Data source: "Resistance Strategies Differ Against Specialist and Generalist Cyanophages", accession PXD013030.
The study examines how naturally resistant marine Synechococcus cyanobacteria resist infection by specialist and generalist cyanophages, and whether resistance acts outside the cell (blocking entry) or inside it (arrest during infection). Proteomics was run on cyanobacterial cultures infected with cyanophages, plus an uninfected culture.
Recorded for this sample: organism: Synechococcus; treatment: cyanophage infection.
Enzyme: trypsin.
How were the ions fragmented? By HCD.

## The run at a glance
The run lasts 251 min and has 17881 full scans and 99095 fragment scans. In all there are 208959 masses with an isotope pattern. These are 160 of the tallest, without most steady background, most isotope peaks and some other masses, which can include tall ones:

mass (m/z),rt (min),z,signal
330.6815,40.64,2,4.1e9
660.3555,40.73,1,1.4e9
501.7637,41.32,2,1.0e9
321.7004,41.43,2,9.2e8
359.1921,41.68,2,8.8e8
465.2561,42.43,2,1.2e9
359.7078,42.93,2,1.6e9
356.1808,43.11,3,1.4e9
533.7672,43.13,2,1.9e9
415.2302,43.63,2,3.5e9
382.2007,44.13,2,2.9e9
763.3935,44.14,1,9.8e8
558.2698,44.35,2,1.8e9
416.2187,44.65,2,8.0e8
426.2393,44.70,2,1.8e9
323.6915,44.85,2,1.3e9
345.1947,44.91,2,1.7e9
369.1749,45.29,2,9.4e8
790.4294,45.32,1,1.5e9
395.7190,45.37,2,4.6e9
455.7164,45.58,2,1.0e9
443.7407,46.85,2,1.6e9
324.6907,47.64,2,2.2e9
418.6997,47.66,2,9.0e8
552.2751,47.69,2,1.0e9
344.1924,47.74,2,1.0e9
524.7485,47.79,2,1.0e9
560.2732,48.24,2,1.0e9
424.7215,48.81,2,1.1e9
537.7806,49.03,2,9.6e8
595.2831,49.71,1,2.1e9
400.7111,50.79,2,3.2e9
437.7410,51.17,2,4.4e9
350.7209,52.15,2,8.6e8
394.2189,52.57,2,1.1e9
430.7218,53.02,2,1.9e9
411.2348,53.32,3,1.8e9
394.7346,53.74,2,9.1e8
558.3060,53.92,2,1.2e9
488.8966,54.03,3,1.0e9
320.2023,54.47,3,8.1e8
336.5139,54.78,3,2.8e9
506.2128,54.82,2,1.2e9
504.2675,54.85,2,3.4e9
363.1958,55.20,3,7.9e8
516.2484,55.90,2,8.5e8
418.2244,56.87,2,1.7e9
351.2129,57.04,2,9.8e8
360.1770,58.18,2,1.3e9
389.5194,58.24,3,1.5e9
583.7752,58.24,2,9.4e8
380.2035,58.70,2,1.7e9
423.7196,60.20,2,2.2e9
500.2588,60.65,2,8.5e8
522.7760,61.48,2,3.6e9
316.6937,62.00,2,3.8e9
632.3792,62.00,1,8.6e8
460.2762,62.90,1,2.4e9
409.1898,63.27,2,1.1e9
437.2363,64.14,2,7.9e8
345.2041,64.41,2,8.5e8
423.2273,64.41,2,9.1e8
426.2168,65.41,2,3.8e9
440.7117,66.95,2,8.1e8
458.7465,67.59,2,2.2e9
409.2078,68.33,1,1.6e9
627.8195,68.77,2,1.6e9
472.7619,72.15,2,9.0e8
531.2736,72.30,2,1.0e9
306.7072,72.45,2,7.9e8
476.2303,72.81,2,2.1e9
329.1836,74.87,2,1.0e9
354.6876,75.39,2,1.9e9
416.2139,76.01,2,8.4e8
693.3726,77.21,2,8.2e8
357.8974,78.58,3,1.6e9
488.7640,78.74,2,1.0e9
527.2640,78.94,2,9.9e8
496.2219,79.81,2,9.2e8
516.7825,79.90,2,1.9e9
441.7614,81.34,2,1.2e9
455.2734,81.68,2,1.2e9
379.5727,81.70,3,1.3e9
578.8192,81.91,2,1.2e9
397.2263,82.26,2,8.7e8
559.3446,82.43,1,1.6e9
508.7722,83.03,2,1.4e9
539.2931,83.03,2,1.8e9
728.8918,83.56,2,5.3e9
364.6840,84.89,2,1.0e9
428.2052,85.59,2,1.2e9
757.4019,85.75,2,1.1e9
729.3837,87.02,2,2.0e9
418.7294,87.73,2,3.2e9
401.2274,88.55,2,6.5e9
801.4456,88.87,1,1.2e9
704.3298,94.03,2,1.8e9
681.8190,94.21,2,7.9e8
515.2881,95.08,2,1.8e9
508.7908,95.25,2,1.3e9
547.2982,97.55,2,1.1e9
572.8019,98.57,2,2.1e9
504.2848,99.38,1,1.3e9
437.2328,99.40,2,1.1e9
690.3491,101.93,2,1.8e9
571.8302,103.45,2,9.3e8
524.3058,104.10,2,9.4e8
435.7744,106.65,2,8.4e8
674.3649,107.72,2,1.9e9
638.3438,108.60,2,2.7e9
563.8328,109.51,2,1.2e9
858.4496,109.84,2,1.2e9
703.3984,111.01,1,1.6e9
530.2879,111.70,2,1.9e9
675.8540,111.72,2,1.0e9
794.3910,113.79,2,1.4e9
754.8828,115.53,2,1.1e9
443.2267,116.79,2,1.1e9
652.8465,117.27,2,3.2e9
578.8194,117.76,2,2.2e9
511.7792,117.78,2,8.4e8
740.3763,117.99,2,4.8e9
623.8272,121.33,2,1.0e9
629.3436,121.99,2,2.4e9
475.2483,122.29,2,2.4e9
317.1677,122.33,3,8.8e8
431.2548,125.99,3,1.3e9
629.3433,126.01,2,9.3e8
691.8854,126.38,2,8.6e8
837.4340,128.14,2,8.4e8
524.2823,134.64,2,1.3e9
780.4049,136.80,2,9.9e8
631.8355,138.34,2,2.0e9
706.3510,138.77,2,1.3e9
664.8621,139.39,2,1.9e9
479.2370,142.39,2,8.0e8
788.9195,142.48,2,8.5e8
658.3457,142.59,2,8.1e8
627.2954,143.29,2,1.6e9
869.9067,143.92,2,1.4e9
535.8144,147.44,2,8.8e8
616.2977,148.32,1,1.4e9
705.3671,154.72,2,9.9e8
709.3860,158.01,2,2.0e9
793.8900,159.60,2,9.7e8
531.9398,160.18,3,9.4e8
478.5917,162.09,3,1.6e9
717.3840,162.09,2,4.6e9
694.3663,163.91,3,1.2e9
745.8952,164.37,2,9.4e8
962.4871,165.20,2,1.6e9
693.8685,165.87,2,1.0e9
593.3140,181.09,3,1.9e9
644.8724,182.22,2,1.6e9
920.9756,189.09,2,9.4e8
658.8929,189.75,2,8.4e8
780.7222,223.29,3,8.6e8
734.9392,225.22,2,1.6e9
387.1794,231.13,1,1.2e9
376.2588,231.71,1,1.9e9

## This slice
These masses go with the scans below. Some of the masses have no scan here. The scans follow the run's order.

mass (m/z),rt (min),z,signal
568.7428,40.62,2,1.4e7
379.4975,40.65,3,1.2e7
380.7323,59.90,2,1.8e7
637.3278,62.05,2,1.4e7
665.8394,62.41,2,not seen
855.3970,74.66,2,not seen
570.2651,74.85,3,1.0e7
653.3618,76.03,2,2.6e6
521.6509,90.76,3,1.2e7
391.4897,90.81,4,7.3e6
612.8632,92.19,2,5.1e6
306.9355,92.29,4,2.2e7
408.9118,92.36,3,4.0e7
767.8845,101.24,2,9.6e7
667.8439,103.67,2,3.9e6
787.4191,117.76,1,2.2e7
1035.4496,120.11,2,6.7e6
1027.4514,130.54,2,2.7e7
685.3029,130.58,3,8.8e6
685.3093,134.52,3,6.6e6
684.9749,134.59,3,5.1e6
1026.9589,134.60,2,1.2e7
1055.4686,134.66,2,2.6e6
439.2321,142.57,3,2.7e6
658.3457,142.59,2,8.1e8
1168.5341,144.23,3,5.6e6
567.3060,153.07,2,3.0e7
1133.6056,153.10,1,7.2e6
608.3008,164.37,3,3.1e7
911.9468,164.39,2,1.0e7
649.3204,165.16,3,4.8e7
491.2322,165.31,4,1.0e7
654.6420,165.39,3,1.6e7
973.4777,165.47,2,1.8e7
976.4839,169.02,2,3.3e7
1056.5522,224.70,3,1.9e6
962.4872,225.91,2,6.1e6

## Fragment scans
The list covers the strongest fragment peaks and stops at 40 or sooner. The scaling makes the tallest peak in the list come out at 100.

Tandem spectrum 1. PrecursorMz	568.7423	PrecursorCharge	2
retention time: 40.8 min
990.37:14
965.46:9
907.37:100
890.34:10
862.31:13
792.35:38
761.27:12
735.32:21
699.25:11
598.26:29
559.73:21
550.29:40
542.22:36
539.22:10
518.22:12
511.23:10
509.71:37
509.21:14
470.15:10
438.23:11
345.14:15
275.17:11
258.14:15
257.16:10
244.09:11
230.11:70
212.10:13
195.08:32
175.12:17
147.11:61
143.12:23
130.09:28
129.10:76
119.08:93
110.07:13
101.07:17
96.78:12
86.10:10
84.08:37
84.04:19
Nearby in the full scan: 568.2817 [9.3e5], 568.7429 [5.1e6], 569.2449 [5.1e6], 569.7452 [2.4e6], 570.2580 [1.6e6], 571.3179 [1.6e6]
Proposed peptides: {"TQDGHC[Carbamidomethyl]YQK": "99%"}
Interpreted peaks: 84.04 (imm Q-NH3), 84.08 (imm K-NH3), 101.07 (imm Q), 110.07 (imm H), 129.10 (y1-H2O), 130.09 (y1-NH3), 147.11 (y1), 212.10 (b2-H2O), 230.11 (b2), 244.09 (int. QD), 257.16 (y2-H2O), 258.14 (y2-NH3), 275.17 (y2), 345.14 (b3), 438.23 (y3), 470.15 (int. DGHC[Carbamidomethyl]), 509.21 (y8-H2O²⁺), 509.71 (y8-NH3²⁺), 511.23 (a5), 518.22 (y8²⁺), 539.22 (b5), 559.73 (precursor-H2O²⁺), 598.26 (y4), 699.25 (b6), 735.32 (y5), 792.35 (y6), 862.31 (b7), 890.34 (y7-NH3), 907.37 (y7), 990.37 (b8)

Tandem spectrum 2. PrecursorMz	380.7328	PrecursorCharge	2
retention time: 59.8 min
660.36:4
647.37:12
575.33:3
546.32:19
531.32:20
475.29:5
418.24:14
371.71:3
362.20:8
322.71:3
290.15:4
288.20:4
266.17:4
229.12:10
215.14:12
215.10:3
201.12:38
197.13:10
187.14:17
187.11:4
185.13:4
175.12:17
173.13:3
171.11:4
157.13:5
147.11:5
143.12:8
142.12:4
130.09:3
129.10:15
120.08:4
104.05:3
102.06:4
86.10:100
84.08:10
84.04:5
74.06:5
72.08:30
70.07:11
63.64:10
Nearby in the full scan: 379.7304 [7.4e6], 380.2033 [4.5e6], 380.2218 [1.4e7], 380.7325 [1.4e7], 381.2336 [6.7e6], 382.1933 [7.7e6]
Proposed peptides: {"LTALGGTK": "98%"}
Interpreted peaks: 74.06 (imm T), 84.08 (imm K-NH3), 86.10 (imm L/I), 129.10 (y1-H2O), 130.09 (y1-NH3), 143.12 (int. LG-CO), 147.11 (y1), 157.13 (int. AL-CO), 171.11 (int. LG), 185.13 (int. AL), 187.14 (a2), 197.13 (b2-H2O), 215.14 (b2), 362.20 (y4), 475.29 (y5), 546.32 (y6), 647.37 (y7)

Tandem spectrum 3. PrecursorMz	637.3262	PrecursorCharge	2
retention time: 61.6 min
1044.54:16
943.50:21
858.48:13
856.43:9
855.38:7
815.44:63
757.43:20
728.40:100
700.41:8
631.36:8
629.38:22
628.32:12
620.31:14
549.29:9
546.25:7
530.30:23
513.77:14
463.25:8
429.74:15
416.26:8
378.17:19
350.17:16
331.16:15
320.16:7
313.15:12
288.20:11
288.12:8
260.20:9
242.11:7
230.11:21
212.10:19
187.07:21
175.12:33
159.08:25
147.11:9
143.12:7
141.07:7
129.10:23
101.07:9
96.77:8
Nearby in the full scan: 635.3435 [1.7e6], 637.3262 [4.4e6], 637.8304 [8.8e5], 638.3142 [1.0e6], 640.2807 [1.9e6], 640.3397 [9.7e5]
Proposed peptides: {"ASATQSPGGTGALR": "99%"}
Interpreted peaks: 101.07 (imm Q), 141.07 (b2-H2O), 159.08 (b2), 175.12 (y1), 212.10 (b3-H2O), 230.11 (b3), 242.11 (int. SPG), 288.20 (y2), 313.15 (b4-H2O), 331.16 (b4), 416.26 (y4), 513.77 (y11-H2O²⁺), 546.25 (b6), 549.29 (y12-H2O²⁺), 628.32 (precursor-H2O²⁺), 631.36 (y7), 728.40 (y8), 815.44 (y9), 943.50 (y10), 1044.54 (y11)

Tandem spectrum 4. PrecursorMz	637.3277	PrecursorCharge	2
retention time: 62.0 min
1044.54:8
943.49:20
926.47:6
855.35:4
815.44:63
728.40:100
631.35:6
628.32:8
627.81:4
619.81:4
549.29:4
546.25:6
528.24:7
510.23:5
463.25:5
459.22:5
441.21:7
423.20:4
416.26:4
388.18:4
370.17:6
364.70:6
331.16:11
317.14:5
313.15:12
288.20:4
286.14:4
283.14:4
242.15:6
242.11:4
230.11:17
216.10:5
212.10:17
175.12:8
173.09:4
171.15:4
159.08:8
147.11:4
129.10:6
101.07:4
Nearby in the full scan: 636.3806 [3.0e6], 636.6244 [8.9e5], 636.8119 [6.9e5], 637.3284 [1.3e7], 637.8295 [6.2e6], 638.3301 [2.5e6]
Same precursor as scan 3 and at about the same time. Recurring here: that scan's y1, y2, y4, y7, y8, y9, y10 and y11.
Proposed peptides: {"ASATQSPGGTGALR": "99%"}
Interpreted peaks: 101.07 (imm Q), 159.08 (b2), 173.09 (int. AT), 175.12 (y1), 212.10 (b3-H2O), 216.10 (int. QS), 230.11 (b3), 242.11 (int. SPG), 242.15 (int. GAL), 288.20 (y2), 313.15 (b4-H2O), 317.14 (int. TQS), 331.16 (b4), 364.70 (y8²⁺), 370.17 (int. QSPG), 388.18 (int. SATQ), 416.26 (y4), 441.21 (b5-H2O), 459.22 (b5), 463.25 (y10-H2O²⁺), 528.24 (b6-H2O), 546.25 (b6), 549.29 (y12-H2O²⁺), 628.32 (precursor-H2O²⁺), 631.35 (y7), 728.40 (y8), 815.44 (y9), 926.47 (y10-NH3), 943.49 (y10), 1044.54 (y11)

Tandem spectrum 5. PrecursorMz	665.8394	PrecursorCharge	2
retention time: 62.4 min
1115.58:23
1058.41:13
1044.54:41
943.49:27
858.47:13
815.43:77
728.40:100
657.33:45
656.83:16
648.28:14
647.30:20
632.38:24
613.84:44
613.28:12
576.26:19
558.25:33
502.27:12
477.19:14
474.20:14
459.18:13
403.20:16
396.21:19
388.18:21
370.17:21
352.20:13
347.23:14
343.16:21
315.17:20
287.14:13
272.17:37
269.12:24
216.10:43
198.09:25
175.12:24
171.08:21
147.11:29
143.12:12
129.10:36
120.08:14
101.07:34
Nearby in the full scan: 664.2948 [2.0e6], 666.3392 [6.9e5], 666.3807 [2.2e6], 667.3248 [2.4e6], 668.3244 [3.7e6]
Proposed peptides: {"[Carbamidomethyl]-ASATQSPGGTGALR": "35%"}
Interpreted peaks: 101.07 (a1), 175.12 (y1), 198.09 (b2-H2O), 216.10 (b2), 269.12 (b3-H2O), 287.14 (b3), 370.17 (b4-H2O), 388.18 (b4), 656.83 (precursor-H2O²⁺), 657.33 (precursor-NH3²⁺), 728.40 (y8), 815.43 (y9), 943.49 (y10), 1044.54 (y11), 1115.58 (y12)

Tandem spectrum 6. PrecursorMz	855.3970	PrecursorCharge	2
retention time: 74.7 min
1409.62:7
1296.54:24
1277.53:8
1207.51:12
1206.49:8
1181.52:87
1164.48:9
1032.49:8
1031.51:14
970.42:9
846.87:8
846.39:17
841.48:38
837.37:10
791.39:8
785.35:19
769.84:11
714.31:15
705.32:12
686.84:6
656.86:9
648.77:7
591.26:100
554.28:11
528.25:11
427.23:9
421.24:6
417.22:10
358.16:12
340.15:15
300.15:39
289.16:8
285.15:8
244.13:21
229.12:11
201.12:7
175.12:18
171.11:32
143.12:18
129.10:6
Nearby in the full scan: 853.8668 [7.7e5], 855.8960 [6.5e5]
Proposed peptides: {"AVELDPNNAAC[Carbamidomethyl]HQNR picked at isotope +1": "99%"}
Interpreted peaks: 143.12 (a2), 171.11 (b2), 175.12 (y1), 201.12 (int. VE-CO), 229.12 (int. VE), 289.16 (y2), 300.15 (b3), 340.15 (int. ELD-H2O), 358.16 (int. ELD), 417.22 (y3), 554.28 (y4), 591.26 (y10²⁺), 648.77 (y11²⁺), 705.32 (y12²⁺), 714.31 (y5), 769.84 (y13²⁺), 785.35 (y6), 846.39 (precursor-NH3²⁺), 970.42 (y8), 1164.48 (y10-NH3), 1181.52 (y10), 1296.54 (y11), 1409.62 (y12)

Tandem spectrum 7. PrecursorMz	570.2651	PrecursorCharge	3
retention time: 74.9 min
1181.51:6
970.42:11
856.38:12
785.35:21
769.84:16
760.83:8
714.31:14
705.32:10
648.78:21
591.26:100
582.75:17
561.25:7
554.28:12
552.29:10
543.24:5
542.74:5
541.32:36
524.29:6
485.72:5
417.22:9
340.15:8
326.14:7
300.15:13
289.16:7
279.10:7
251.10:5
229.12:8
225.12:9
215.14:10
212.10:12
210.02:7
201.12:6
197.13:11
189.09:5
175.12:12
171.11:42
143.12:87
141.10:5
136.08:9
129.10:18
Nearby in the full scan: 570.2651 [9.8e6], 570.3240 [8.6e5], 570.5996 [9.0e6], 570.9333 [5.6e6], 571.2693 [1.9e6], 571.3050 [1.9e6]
Proposed peptides: {"AVELDPNNAAC[Carbamidomethyl]HQNR": "99%"}
Interpreted peaks: 143.12 (a2), 171.11 (b2), 175.12 (y1), 201.12 (int. VE-CO), 212.10 (int. PN), 229.12 (int. VE), 289.16 (y2), 300.15 (b3), 326.14 (int. PNN), 417.22 (y3), 485.72 (y8²⁺), 542.74 (y9²⁺), 543.24 (y9²⁺ 13C), 554.28 (y4), 582.75 (y10-NH3²⁺), 591.26 (y10²⁺), 648.78 (y11²⁺), 705.32 (y12²⁺), 714.31 (y5), 760.83 (y13-H2O²⁺), 769.84 (y13²⁺), 785.35 (y6), 856.38 (y7), 970.42 (y8), 1181.51 (y10)

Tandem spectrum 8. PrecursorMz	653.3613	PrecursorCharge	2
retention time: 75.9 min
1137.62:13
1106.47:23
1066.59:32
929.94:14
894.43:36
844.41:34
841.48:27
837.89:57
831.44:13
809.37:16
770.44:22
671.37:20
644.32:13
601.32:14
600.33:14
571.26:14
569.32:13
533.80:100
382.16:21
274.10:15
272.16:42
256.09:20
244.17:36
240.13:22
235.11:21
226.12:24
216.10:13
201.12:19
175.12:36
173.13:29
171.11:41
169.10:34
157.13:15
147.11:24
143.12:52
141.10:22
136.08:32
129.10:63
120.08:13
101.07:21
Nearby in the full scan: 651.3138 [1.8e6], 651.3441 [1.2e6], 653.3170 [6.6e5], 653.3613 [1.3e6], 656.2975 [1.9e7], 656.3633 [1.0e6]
Proposed peptides: {"APAPQAVTSAPAPK": "99%"}
Interpreted peaks: 101.07 (imm Q), 129.10 (y1-H2O), 141.10 (a2), 147.11 (y1), 169.10 (b2), 240.13 (b3), 244.17 (y2), 272.16 (int. AVT), 533.80 (y11²⁺), 569.32 (y12²⁺), 671.37 (y7), 770.44 (y8), 841.48 (y9), 1066.59 (y11), 1137.62 (y12)

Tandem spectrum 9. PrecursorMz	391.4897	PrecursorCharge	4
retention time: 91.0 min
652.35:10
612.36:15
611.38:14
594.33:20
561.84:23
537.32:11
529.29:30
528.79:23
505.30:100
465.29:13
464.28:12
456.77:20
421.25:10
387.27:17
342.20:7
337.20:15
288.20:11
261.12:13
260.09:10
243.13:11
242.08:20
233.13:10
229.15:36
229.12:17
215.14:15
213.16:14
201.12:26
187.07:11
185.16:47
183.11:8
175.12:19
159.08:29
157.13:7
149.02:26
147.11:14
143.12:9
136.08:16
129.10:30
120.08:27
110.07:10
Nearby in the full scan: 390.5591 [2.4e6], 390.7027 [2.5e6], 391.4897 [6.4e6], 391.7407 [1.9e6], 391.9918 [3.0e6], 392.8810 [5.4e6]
Proposed peptides: {"VIEVLPATKPSRPR": "99%"}
Interpreted peaks: 175.12 (y1), 185.16 (a2), 213.16 (b2), 337.20 (y9³⁺), 342.20 (b3), 421.25 (y7²⁺), 456.77 (y8²⁺), 505.30 (y9²⁺), 561.84 (y10²⁺), 611.38 (y11²⁺), 612.36 (y5)

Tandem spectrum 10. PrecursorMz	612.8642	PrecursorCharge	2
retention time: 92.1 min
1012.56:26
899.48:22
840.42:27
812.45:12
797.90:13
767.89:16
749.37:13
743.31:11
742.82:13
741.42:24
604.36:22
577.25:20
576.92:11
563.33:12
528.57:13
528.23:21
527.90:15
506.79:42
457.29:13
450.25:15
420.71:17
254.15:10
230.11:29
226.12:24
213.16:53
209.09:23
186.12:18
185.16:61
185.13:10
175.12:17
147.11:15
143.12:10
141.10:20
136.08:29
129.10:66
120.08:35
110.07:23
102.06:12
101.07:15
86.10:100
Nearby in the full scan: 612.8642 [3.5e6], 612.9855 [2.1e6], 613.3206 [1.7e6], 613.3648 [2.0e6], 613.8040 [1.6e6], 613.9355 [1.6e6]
Proposed peptides: {"VILSAHFGRPK": "99%"}
Interpreted peaks: 86.10 (imm L/I), 110.07 (imm H), 120.08 (imm F), 129.10 (y1-H2O), 147.11 (y1), 185.16 (a2), 213.16 (b2), 450.25 (y8²⁺), 457.29 (y4), 506.79 (y9²⁺), 563.33 (y10²⁺), 604.36 (y5), 741.42 (y6), 812.45 (y7), 899.48 (y8), 1012.56 (y9)

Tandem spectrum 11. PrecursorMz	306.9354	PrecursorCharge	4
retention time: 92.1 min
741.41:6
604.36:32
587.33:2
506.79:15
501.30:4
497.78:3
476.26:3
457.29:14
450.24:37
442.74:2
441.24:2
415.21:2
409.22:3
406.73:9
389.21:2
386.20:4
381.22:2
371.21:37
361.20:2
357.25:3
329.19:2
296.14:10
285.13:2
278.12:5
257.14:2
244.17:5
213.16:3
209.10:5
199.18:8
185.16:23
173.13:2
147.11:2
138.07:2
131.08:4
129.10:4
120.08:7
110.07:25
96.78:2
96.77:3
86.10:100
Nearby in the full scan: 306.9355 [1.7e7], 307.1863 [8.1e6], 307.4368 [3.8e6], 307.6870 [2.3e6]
The same neutral mass as scan 10, in a different charge state and at about the same time. Shared peaks include that scan's b2, y1, y4, y5, y6, y8²⁺ and y9²⁺.
Proposed peptides: {"VILSAHFGRPK": "99%"}
Interpreted peaks: 86.10 (imm L/I), 110.07 (imm H), 120.08 (imm F), 129.10 (y1-H2O), 147.11 (y1), 185.16 (a2), 209.10 (int. AH), 213.16 (b2), 244.17 (y2), 257.14 (int. HF-CO), 278.12 (int. SAH-H2O), 285.13 (int. HF), 296.14 (int. SAH), 361.20 (int. FGR), 371.21 (y6²⁺), 406.73 (y7²⁺), 409.22 (int. LSAH), 441.24 (y8-H2O²⁺), 450.24 (y8²⁺), 457.29 (y4), 497.78 (y9-H2O²⁺), 506.79 (y9²⁺), 587.33 (y5-NH3), 604.36 (y5), 741.41 (y6)

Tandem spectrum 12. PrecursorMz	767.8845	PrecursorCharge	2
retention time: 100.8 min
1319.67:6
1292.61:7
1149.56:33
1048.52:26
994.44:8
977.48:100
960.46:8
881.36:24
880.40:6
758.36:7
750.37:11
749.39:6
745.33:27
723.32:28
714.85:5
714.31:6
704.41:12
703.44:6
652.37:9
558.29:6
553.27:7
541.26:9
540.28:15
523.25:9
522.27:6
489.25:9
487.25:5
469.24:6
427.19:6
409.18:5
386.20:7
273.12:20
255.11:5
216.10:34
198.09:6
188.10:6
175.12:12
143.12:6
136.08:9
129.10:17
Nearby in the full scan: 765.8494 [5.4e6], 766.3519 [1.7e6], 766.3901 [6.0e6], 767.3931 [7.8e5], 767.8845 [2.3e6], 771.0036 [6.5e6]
Proposed peptides: {"NTGLTAPNGGVYTNR": "99%"}
Interpreted peaks: 136.08 (imm Y), 175.12 (y1), 188.10 (a2), 198.09 (b2-H2O), 216.10 (b2), 255.11 (b3-H2O), 273.12 (b3), 386.20 (b4), 469.24 (b5-H2O), 487.25 (b5), 489.25 (y9²⁺), 540.28 (b6-H2O), 541.26 (b6-NH3), 553.27 (y4), 558.29 (b6), 960.46 (y9-NH3), 977.48 (y9), 1048.52 (y10), 1149.56 (y11), 1319.67 (y13)

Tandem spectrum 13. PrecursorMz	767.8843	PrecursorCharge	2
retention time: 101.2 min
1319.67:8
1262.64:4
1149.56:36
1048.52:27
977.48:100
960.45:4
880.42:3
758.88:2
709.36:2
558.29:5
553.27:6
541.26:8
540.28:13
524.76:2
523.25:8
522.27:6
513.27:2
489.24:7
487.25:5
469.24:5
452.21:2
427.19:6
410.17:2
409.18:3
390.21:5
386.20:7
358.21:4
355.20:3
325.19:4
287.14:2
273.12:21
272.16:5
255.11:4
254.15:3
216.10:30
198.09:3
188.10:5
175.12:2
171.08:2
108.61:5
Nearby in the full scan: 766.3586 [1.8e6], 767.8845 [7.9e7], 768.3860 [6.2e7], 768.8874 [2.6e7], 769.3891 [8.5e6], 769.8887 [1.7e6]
The same precursor as scan 12 and at about the same time. Shared peaks include scan 12's b6, y1, y4, y9, y9²⁺, y10, y11 and y13.
Proposed peptides: {"NTGLTAPNGGVYTNR": "99%"}
Interpreted peaks: 175.12 (y1), 188.10 (a2), 198.09 (b2-H2O), 216.10 (b2), 254.15 (int. TGL-H2O), 255.11 (b3-H2O), 272.16 (int. TGL), 273.12 (b3), 358.21 (a4), 386.20 (b4), 390.21 (y3), 469.24 (b5-H2O), 487.25 (b5), 489.24 (y9²⁺), 524.76 (y10²⁺), 540.28 (b6-H2O), 541.26 (b6-NH3), 553.27 (y4), 558.29 (b6), 709.36 (y6), 758.88 (precursor-H2O²⁺), 960.45 (y9-NH3), 977.48 (y9), 1048.52 (y10), 1149.56 (y11), 1262.64 (y12), 1319.67 (y13)

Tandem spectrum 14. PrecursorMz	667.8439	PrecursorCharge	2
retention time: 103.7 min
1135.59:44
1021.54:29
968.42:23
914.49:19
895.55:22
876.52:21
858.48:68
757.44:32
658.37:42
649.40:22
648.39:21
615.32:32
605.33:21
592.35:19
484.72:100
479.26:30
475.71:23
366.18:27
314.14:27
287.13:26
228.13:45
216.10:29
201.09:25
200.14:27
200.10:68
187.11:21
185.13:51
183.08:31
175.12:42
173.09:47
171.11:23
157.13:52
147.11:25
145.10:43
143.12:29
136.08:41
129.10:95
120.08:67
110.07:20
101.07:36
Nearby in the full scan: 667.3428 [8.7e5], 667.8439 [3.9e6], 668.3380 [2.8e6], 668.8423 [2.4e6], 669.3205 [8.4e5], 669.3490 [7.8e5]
Proposed peptides: {"AQNYTVNLQAGR": "99%"}
Interpreted peaks: 101.07 (imm Q), 136.08 (imm Y), 175.12 (y1), 183.08 (b2-NH3), 200.10 (b2), 314.14 (b3), 658.37 (y6), 757.44 (y7), 858.48 (y8), 1021.54 (y9), 1135.59 (y10)

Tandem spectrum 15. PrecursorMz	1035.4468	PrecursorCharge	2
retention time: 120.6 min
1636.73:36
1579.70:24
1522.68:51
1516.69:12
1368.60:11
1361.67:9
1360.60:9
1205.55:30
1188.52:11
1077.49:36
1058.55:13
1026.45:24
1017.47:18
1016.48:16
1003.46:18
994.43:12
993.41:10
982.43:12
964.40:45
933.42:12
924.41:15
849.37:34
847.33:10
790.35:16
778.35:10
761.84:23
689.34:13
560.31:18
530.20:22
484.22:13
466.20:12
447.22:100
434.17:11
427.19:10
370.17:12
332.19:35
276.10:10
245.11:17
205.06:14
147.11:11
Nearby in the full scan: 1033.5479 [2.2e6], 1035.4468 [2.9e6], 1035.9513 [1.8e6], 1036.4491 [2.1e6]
Proposed peptides: {"GM[Oxidation]AGTGGPGYQIDC[Carbamidomethyl]EIN[Deamidated]GQK": "99%"}
Interpreted peaks: 147.11 (y1), 205.06 (b2), 276.10 (b3), 332.19 (y3), 370.17 (b5-CH4SO), 427.19 (b6-CH4SO), 434.17 (b5), 447.22 (y4), 484.22 (b7-CH4SO), 530.20 (b7-H2O), 560.31 (y5), 689.34 (y6), 761.84 (y13²⁺), 790.35 (y14²⁺), 847.33 (b10-H2O), 849.37 (y7), 924.41 (y18-H2O²⁺), 933.42 (y18²⁺), 964.40 (y8), 993.41 (b11), 1026.45 (precursor-H2O²⁺), 1077.49 (y9), 1188.52 (y10-NH3), 1205.55 (y10), 1368.60 (y11), 1522.68 (y13), 1579.70 (y14), 1636.73 (y15)

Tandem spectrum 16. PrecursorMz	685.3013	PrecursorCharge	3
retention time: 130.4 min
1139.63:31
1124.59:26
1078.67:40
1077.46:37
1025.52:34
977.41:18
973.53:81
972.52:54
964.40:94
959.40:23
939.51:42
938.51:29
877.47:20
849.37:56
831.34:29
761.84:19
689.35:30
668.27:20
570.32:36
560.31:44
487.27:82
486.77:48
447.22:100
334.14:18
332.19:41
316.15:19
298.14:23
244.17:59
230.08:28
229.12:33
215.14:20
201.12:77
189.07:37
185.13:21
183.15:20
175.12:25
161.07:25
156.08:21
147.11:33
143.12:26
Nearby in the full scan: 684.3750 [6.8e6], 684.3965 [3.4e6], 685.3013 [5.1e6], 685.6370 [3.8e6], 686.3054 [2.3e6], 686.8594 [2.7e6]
Relative to scan 15, the neutral mass is about 16.00 Da lighter. Shared peaks include scan 15's y1, y3, y4, y5, y6, y8 and y13²⁺. Moved by the same mass: that scan's b2 to 189.07, b11 to 977.41.
Proposed peptides: {"GMAGTGGPGYQIDC[Carbamidomethyl]EIN[Deamidated]GQK": "99%"}
Interpreted peaks: 147.11 (y1), 161.07 (a2), 189.07 (b2), 332.19 (y3), 447.22 (y4), 560.31 (y5), 689.35 (y6), 761.84 (y13²⁺), 831.34 (b10-H2O), 959.40 (b11-H2O), 964.40 (y8), 977.41 (b11)

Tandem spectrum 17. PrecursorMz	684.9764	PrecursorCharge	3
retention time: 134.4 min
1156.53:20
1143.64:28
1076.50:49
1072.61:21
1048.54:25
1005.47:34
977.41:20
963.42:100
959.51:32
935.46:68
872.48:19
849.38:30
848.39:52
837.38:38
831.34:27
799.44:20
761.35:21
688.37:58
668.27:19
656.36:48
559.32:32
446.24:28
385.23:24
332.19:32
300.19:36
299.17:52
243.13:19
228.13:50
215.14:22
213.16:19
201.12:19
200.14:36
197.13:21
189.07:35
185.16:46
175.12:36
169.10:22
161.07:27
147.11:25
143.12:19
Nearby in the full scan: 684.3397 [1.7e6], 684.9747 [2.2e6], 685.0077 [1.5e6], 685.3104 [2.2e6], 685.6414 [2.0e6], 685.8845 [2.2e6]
Compared with scan 16, this peptide measures about 0.97 Da lighter. Recurring here: scan 16's b2, b11, y1 and y3. Shifted by that mass, divided by the ion's charge: scan 16's y5 to 559.32, y6 to 688.37, y8 to 963.42, y13²⁺ to 761.35.
Proposed peptides: {"GMAGTGGPGYQIDC[Carbamidomethyl]EINGQK": "99%"}
Interpreted peaks: 147.11 (y1), 161.07 (a2), 189.07 (b2), 332.19 (y3), 559.32 (y5), 688.37 (y6), 761.35 (y13²⁺), 831.34 (b10-H2O), 848.39 (y7), 963.42 (y8), 977.41 (b11), 1076.50 (y9)

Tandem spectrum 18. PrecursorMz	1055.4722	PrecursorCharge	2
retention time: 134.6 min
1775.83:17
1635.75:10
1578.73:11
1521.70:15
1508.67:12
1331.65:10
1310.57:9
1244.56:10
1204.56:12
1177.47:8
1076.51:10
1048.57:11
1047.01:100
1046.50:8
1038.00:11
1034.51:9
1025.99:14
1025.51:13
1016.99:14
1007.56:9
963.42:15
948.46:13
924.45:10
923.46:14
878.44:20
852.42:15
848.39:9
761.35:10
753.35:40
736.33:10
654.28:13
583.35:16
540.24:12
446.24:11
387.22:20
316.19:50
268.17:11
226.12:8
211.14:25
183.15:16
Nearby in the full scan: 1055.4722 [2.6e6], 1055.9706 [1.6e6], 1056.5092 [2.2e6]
Proposed peptides: {"[Carbamidomethyl]-GMAGTGGPGYQIDC[Carbamidomethyl]EINGQK": "30%"}
Interpreted peaks: 446.24 (y4), 761.35 (y13²⁺), 848.39 (y7), 963.42 (y8), 1076.51 (y9), 1204.56 (y10), 1521.70 (y13), 1578.73 (y14), 1635.75 (y15), 1775.83 (y17-H2O)

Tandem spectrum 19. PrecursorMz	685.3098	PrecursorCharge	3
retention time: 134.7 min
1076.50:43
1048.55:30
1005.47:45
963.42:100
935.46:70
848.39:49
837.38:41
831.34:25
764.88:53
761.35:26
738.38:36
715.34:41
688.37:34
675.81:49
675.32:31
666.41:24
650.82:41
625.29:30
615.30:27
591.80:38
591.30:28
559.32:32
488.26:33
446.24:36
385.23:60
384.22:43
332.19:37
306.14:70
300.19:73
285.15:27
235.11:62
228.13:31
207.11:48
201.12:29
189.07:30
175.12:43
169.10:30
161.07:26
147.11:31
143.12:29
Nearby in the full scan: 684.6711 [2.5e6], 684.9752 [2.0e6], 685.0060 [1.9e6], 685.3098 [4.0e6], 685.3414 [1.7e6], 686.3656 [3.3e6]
Proposed peptides: {"GMAGTGGPGYQIDC[Carbamidomethyl]EINGQK picked at isotope +1": "99%"}
Interpreted peaks: 147.11 (y1), 161.07 (a2), 189.07 (b2), 285.15 (int. ING), 332.19 (y3), 446.24 (y4), 559.32 (y5), 675.32 (y11-H2O²⁺), 675.81 (y11-NH3²⁺), 688.37 (y6), 761.35 (y13²⁺), 831.34 (b10-H2O), 848.39 (y7), 963.42 (y8), 1076.50 (y9)

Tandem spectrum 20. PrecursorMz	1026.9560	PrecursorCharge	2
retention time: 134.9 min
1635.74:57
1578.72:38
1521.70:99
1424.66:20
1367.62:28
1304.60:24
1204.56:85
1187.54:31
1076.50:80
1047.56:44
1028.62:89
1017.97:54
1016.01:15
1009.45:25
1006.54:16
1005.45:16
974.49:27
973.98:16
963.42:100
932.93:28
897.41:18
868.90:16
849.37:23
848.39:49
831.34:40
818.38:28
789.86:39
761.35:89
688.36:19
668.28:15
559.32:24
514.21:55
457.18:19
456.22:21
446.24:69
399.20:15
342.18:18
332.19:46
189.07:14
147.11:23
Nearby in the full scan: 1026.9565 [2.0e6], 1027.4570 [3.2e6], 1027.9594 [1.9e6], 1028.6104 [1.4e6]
Same neutral mass as scan 17, in a different charge state and at about the same time. Shared peaks include scan 17's y1, y3, y5, y6, y7, y8, y9 and y13²⁺.
Proposed peptides: {"GMAGTGGPGYQIDC[Carbamidomethyl]EINGQK": "99%"}
Interpreted peaks: 147.11 (y1), 189.07 (b2), 332.19 (y3), 446.24 (y4), 457.18 (b6-H2O), 514.21 (b7-H2O), 559.32 (y5), 668.28 (b9-H2O), 688.36 (y6), 761.35 (y13²⁺), 789.86 (y14²⁺), 818.38 (y15²⁺), 831.34 (b10-H2O), 848.39 (y7), 868.90 (y16²⁺), 897.41 (y17²⁺), 932.93 (y18²⁺), 963.42 (y8), 1076.50 (y9), 1204.56 (y10), 1367.62 (y11), 1424.66 (y12), 1521.70 (y13), 1578.72 (y14), 1635.74 (y15)

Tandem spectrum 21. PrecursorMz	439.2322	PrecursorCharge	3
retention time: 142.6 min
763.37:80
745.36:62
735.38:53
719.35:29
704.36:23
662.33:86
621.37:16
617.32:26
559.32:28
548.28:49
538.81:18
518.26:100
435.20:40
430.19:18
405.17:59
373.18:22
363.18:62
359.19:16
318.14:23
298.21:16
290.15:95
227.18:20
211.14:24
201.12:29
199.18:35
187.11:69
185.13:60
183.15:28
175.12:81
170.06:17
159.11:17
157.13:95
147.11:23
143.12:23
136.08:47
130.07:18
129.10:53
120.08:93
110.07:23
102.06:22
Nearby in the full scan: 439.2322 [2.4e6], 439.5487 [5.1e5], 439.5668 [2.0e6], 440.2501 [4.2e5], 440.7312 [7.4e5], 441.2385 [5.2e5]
Proposed peptides: {"ALLAGDASVLDDR": "99%"}
Interpreted peaks: 157.13 (a2), 175.12 (y1), 185.13 (b2), 290.15 (y2), 298.21 (b3), 405.17 (y3), 518.26 (y4), 617.32 (y5), 704.36 (y6)

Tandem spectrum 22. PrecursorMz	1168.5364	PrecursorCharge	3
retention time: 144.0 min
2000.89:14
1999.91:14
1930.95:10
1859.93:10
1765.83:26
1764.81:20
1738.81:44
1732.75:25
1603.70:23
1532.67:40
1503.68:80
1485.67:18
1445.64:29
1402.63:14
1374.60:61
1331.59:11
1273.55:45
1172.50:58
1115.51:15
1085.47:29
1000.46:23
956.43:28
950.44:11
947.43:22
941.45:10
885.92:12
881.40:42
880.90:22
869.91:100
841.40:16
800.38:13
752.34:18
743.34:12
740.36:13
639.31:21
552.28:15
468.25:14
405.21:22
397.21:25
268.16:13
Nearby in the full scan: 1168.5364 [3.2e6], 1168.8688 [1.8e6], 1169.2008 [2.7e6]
Proposed peptides: unknown

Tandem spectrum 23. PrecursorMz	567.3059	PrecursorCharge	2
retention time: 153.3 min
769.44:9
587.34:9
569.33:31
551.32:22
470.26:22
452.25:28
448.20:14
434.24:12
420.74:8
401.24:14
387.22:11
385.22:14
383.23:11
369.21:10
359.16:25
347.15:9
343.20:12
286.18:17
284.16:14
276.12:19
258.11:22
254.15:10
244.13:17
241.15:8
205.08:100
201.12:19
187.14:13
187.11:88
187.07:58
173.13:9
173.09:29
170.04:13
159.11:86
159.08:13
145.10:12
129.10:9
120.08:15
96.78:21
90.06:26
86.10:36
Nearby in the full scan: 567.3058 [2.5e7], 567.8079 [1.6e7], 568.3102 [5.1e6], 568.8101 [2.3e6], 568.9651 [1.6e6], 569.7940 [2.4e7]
Proposed peptides: {"SVVTTVVTAADA": "99%"}
Interpreted peaks: 90.06 (y1), 145.10 (int. TA-CO), 159.11 (a2), 173.09 (int. TA), 173.13 (int. VT-CO), 187.07 (y2-H2O), 187.11 (b2), 201.12 (int. VT), 205.08 (y2), 244.13 (int. TAA), 258.11 (y3-H2O), 276.12 (y3), 286.18 (b3), 343.20 (int. VTAA), 347.15 (y4), 359.16 (int. TAAD), 369.21 (b4-H2O), 387.22 (b4), 401.24 (int. VVTT), 448.20 (y5), 470.26 (b5-H2O), 569.33 (b6-H2O), 587.34 (b6), 769.44 (b8-H2O)

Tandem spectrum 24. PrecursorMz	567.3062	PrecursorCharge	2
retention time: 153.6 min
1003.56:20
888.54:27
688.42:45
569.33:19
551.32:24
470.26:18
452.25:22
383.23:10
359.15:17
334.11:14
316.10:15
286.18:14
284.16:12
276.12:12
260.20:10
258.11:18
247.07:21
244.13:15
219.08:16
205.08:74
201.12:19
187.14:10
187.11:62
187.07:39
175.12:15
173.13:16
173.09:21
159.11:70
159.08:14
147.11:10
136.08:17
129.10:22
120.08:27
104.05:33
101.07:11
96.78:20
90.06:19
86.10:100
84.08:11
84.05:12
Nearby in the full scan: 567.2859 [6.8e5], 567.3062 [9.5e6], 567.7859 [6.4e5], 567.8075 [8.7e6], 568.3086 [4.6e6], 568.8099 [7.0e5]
The same precursor as scan 23 and at about the same time. Shared peaks include scan 23's b2, b3, y1, y2 and y3.
Proposed peptides: {"SVVTTVVTAADA": "85%"}
Interpreted peaks: 90.06 (y1), 159.11 (a2), 187.07 (y2-H2O), 187.11 (b2), 205.08 (y2), 244.13 (int. TAA), 258.11 (y3-H2O), 276.12 (y3), 286.18 (b3), 359.15 (int. TAAD), 470.26 (b5-H2O), 569.33 (b6-H2O)

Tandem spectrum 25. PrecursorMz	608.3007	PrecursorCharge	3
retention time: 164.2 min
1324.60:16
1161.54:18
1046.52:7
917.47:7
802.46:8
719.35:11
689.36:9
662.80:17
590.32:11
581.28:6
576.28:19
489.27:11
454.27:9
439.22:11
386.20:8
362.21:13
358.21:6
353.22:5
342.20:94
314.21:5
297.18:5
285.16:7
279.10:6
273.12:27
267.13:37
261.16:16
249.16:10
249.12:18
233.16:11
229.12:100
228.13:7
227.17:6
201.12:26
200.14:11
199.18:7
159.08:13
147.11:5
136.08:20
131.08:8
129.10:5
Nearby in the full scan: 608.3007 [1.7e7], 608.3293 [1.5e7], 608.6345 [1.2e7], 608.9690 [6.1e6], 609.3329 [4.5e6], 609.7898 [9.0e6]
Proposed peptides: {"TGNLLYDEDLLHYEK": "99%"}
Interpreted peaks: 129.10 (y1-H2O), 131.08 (a2), 136.08 (imm Y), 147.11 (y1), 159.08 (b2), 273.12 (b3), 285.16 (int. GNL), 342.20 (int. DLL), 358.21 (a4), 386.20 (b4), 439.22 (y3), 576.28 (y4), 581.28 (y9²⁺), 662.80 (y10²⁺), 689.36 (y5), 719.35 (y11²⁺), 917.47 (y7), 1046.52 (y8), 1161.54 (y9), 1324.60 (y10)

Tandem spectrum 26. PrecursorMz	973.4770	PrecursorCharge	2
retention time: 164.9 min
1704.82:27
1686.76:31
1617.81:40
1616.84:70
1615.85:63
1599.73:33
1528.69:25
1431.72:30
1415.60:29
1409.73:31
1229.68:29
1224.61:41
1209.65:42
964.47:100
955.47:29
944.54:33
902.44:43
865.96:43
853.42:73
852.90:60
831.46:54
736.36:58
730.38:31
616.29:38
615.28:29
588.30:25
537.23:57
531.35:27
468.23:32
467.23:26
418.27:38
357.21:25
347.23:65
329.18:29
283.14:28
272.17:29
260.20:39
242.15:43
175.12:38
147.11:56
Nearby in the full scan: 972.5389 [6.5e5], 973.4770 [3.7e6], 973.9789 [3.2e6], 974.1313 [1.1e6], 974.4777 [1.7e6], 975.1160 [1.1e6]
Proposed peptides: unknown

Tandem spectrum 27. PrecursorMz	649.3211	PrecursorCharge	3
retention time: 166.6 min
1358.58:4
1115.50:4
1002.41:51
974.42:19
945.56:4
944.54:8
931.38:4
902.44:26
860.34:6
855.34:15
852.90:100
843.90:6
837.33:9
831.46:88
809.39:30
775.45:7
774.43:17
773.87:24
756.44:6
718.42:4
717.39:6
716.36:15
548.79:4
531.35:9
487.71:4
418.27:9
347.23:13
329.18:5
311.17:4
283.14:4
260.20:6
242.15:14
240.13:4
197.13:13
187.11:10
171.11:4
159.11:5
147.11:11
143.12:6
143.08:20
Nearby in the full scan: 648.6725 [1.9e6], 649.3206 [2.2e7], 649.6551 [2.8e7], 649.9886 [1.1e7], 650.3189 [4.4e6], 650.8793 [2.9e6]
Proposed peptides: {"AAVSADSSGSFIGGGELASLK, carrying a sodium ion in place of a proton (+21.982 Da) at an undetermined site": "90%"}
Interpreted peaks: 143.08 (b2), 143.12 (int. AV-CO), 147.11 (y1), 159.11 (int. VS-CO), 171.11 (int. AV), 187.11 (int. VS), 242.15 (b3), 260.20 (y2), 311.17 (b4-H2O), 329.18 (b4), 347.23 (y3), 418.27 (y4), 531.35 (y5), 773.87 (y16²⁺), 774.43 (y8), 809.39 (y17²⁺), 831.46 (y9), 837.33 (b10-H2O), 843.90 (y18-H2O²⁺), 852.90 (y18²⁺), 855.34 (b10), 902.44 (y19²⁺), 944.54 (y10), 974.42 (a11), 1002.41 (b11), 1115.50 (b12)

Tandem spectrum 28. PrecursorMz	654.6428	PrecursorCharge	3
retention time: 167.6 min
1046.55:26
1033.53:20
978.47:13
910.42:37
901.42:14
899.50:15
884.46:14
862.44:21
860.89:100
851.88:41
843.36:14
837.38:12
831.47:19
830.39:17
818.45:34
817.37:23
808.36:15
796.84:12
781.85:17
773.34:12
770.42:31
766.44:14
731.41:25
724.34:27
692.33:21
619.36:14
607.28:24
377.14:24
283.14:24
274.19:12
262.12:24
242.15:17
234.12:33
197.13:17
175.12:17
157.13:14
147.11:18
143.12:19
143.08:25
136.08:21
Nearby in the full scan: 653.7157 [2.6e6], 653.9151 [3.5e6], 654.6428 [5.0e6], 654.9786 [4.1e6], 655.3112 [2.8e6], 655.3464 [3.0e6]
Proposed peptides: {"AAVSADSSGSFIGGGELASLK with a calcium ion in place of two protons (+37.947 Da) (unlocalised)": "25%"}
Interpreted peaks: 143.08 (b2), 147.11 (y1), 242.15 (b3), 607.28 (y19³⁺), 724.34 (y15²⁺), 773.34 (y16-NH3²⁺), 781.85 (y16²⁺), 817.37 (y17²⁺), 851.88 (y18-H2O²⁺), 860.89 (y18²⁺), 901.42 (y19-H2O²⁺), 910.42 (y19²⁺)

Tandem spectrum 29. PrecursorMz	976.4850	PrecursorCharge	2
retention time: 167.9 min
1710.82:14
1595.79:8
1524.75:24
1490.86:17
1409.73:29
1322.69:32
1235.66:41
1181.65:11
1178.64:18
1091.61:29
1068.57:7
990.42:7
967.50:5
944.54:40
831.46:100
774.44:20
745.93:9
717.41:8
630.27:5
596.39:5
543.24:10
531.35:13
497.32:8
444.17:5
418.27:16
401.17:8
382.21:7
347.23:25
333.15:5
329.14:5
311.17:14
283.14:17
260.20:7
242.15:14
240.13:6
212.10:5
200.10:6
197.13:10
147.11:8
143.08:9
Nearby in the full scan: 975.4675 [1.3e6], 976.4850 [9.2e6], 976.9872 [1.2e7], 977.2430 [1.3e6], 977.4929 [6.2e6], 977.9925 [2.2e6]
Against scan 27, this peptide measures about 6.01 Da heavier. Shared peaks include that scan's y1, y2, y3, y4, y5, y8, y9 and y10.
Proposed peptides: {"AAVS[Formyl]ADSSGSFIGGGELASLK": "85%"}
Interpreted peaks: 143.08 (b2), 147.11 (y1), 242.15 (b3), 260.20 (y2), 347.23 (y3), 401.17 (int. VS[Formyl]AD), 418.27 (y4), 531.35 (y5), 543.24 (b6), 630.27 (b7), 717.41 (y7), 774.44 (y8), 831.46 (y9), 944.54 (y10), 990.42 (b11-H2O), 1091.61 (y11), 1178.64 (y12), 1235.66 (y13), 1322.69 (y14), 1409.73 (y15), 1524.75 (y16), 1595.79 (y17), 1710.82 (y18)

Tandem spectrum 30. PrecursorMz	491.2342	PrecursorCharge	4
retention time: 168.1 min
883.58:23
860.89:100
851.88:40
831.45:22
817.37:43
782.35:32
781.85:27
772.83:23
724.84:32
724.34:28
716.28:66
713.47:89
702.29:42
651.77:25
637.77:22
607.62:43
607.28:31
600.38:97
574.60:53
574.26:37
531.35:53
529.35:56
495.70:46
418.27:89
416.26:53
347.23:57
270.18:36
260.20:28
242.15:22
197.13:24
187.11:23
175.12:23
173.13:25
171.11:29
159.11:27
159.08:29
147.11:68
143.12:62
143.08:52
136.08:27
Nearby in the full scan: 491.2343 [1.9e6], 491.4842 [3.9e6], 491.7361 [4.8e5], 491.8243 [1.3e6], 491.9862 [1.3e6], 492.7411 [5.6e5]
Against scan 29, this peptide measures about 9.95 Da heavier. The peaks in common include scan 29's b2, b3, y1, y2, y3, y4, y5 and y9.
Proposed peptides: {"AAVSADSSGSFIGGGELASLK with a calcium ion in place of two protons (+37.947 Da); the site is not settled": "90%"}
Interpreted peaks: 143.08 (b2), 147.11 (y1), 242.15 (b3), 260.20 (y2), 347.23 (y3), 418.27 (y4), 531.35 (y5), 781.85 (y16²⁺), 782.35 (y16²⁺ 13C), 817.37 (y17²⁺), 831.45 (y9), 851.88 (y18-H2O²⁺), 860.89 (y18²⁺)

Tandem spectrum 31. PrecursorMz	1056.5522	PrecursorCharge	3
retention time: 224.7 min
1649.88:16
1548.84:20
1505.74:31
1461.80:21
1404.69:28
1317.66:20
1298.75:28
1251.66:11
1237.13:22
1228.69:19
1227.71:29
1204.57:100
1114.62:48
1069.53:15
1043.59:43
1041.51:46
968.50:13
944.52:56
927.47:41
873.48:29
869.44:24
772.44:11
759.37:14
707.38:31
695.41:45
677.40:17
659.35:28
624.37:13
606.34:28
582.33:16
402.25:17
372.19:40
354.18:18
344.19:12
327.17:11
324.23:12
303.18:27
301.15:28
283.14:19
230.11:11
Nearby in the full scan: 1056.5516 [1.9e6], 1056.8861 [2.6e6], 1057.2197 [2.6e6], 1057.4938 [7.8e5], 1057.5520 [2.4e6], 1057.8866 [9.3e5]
Proposed peptides: {"ASAAAPILPGATVTVQDVTSIYNGYTGFVQR": "99%"}
Interpreted peaks: 230.11 (b3), 283.14 (b4-H2O), 301.15 (b4), 303.18 (y2), 324.23 (int. PIL), 327.17 (int. PGAT), 344.19 (a5), 354.18 (b5-H2O), 372.19 (b5), 402.25 (y3), 582.33 (b7), 606.34 (y5), 677.40 (b8-H2O), 695.41 (b8), 707.38 (y6), 927.47 (y8), 1041.51 (y9), 1204.57 (y10), 1237.13 (y23²⁺), 1317.66 (y11), 1404.69 (y12), 1505.74 (y13)

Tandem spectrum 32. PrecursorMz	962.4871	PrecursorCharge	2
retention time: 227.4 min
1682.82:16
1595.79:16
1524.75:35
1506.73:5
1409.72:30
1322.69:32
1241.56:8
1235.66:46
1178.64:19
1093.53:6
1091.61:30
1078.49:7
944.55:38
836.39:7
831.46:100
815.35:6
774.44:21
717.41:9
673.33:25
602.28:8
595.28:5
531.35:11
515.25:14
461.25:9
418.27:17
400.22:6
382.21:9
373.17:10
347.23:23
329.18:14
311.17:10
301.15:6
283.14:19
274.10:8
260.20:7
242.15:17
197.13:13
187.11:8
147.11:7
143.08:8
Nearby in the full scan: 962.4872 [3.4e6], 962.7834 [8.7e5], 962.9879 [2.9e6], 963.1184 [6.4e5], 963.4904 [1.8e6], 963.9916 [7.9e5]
Compared with scan 27, this peptide measures about 21.98 Da lighter. Shared peaks include scan 27's y1, y2, y3, y4, y5, y8, y9 and y10.
Proposed peptides: {"AAVSADSSGSFIGGGELASLK": "99%"}
Interpreted peaks: 143.08 (b2), 147.11 (y1), 187.11 (int. VS), 242.15 (b3), 260.20 (y2), 274.10 (int. SAD), 311.17 (b4-H2O), 329.18 (b4), 347.23 (y3), 373.17 (int. VSAD), 382.21 (b5-H2O), 400.22 (b5), 418.27 (y4), 515.25 (b6), 531.35 (y5), 602.28 (b7), 717.41 (y7), 774.44 (y8), 815.35 (b10-H2O), 831.46 (y9), 944.55 (y10), 1091.61 (y11), 1178.64 (y12), 1235.66 (y13), 1322.69 (y14), 1409.72 (y15), 1524.75 (y16), 1595.79 (y17), 1682.82 (y18)

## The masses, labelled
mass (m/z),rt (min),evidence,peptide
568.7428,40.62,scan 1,TQDGHC[Carbamidomethyl]YQK
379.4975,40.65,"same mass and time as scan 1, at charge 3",TQDGHC[Carbamidomethyl]YQK
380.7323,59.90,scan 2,LTALGGTK
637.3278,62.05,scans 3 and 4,ASATQSPGGTGALR
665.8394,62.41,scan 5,[Carbamidomethyl]-ASATQSPGGTGALR (only a guess)
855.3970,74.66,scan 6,AVELDPNNAAC[Carbamidomethyl]HQNR picked at isotope +1
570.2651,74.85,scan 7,AVELDPNNAAC[Carbamidomethyl]HQNR
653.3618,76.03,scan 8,APAPQAVTSAPAPK
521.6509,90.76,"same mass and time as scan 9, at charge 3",VIEVLPATKPSRPR
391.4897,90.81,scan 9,VIEVLPATKPSRPR
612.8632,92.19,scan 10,VILSAHFGRPK
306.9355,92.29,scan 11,VILSAHFGRPK
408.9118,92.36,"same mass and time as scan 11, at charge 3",VILSAHFGRPK
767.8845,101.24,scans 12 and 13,NTGLTAPNGGVYTNR
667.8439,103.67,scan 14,AQNYTVNLQAGR
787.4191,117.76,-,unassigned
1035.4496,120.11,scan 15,GM[Oxidation]AGTGGPGYQIDC[Carbamidomethyl]EIN[Deamidated]GQK
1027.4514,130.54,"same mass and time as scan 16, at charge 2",GMAGTGGPGYQIDC[Carbamidomethyl]EIN[Deamidated]GQK
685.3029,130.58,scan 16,GMAGTGGPGYQIDC[Carbamidomethyl]EIN[Deamidated]GQK
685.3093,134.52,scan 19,GMAGTGGPGYQIDC[Carbamidomethyl]EINGQK picked at isotope +1
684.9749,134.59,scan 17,GMAGTGGPGYQIDC[Carbamidomethyl]EINGQK
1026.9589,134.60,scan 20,GMAGTGGPGYQIDC[Carbamidomethyl]EINGQK
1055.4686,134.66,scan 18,[Carbamidomethyl]-GMAGTGGPGYQIDC[Carbamidomethyl]EINGQK (only a guess)
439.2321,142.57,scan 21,ALLAGDASVLDDR
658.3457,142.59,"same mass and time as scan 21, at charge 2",ALLAGDASVLDDR
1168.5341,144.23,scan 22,unassigned
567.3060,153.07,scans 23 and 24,SVVTTVVTAADA
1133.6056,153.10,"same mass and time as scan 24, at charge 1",SVVTTVVTAADA
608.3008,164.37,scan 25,TGNLLYDEDLLHYEK
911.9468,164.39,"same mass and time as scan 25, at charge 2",TGNLLYDEDLLHYEK
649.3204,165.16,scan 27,AAVSADSSGSFIGGGELASLK with a sodium ion in place of a proton (+21.982 Da); the site is not settled
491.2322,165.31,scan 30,AAVSADSSGSFIGGGELASLK with a calcium ion in place of two protons (+37.947 Da); the site is not settled
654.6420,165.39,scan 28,AAVSADSSGSFIGGGELASLK + a calcium ion in place of two protons (+37.947 Da) (site open) (only a guess)
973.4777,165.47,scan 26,unassigned
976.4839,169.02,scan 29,AAVS[Formyl]ADSSGSFIGGGELASLK
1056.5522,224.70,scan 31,ASAAAPILPGATVTVQDVTSIYNGYTGFVQR
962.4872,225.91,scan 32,AAVSADSSGSFIGGGELASLK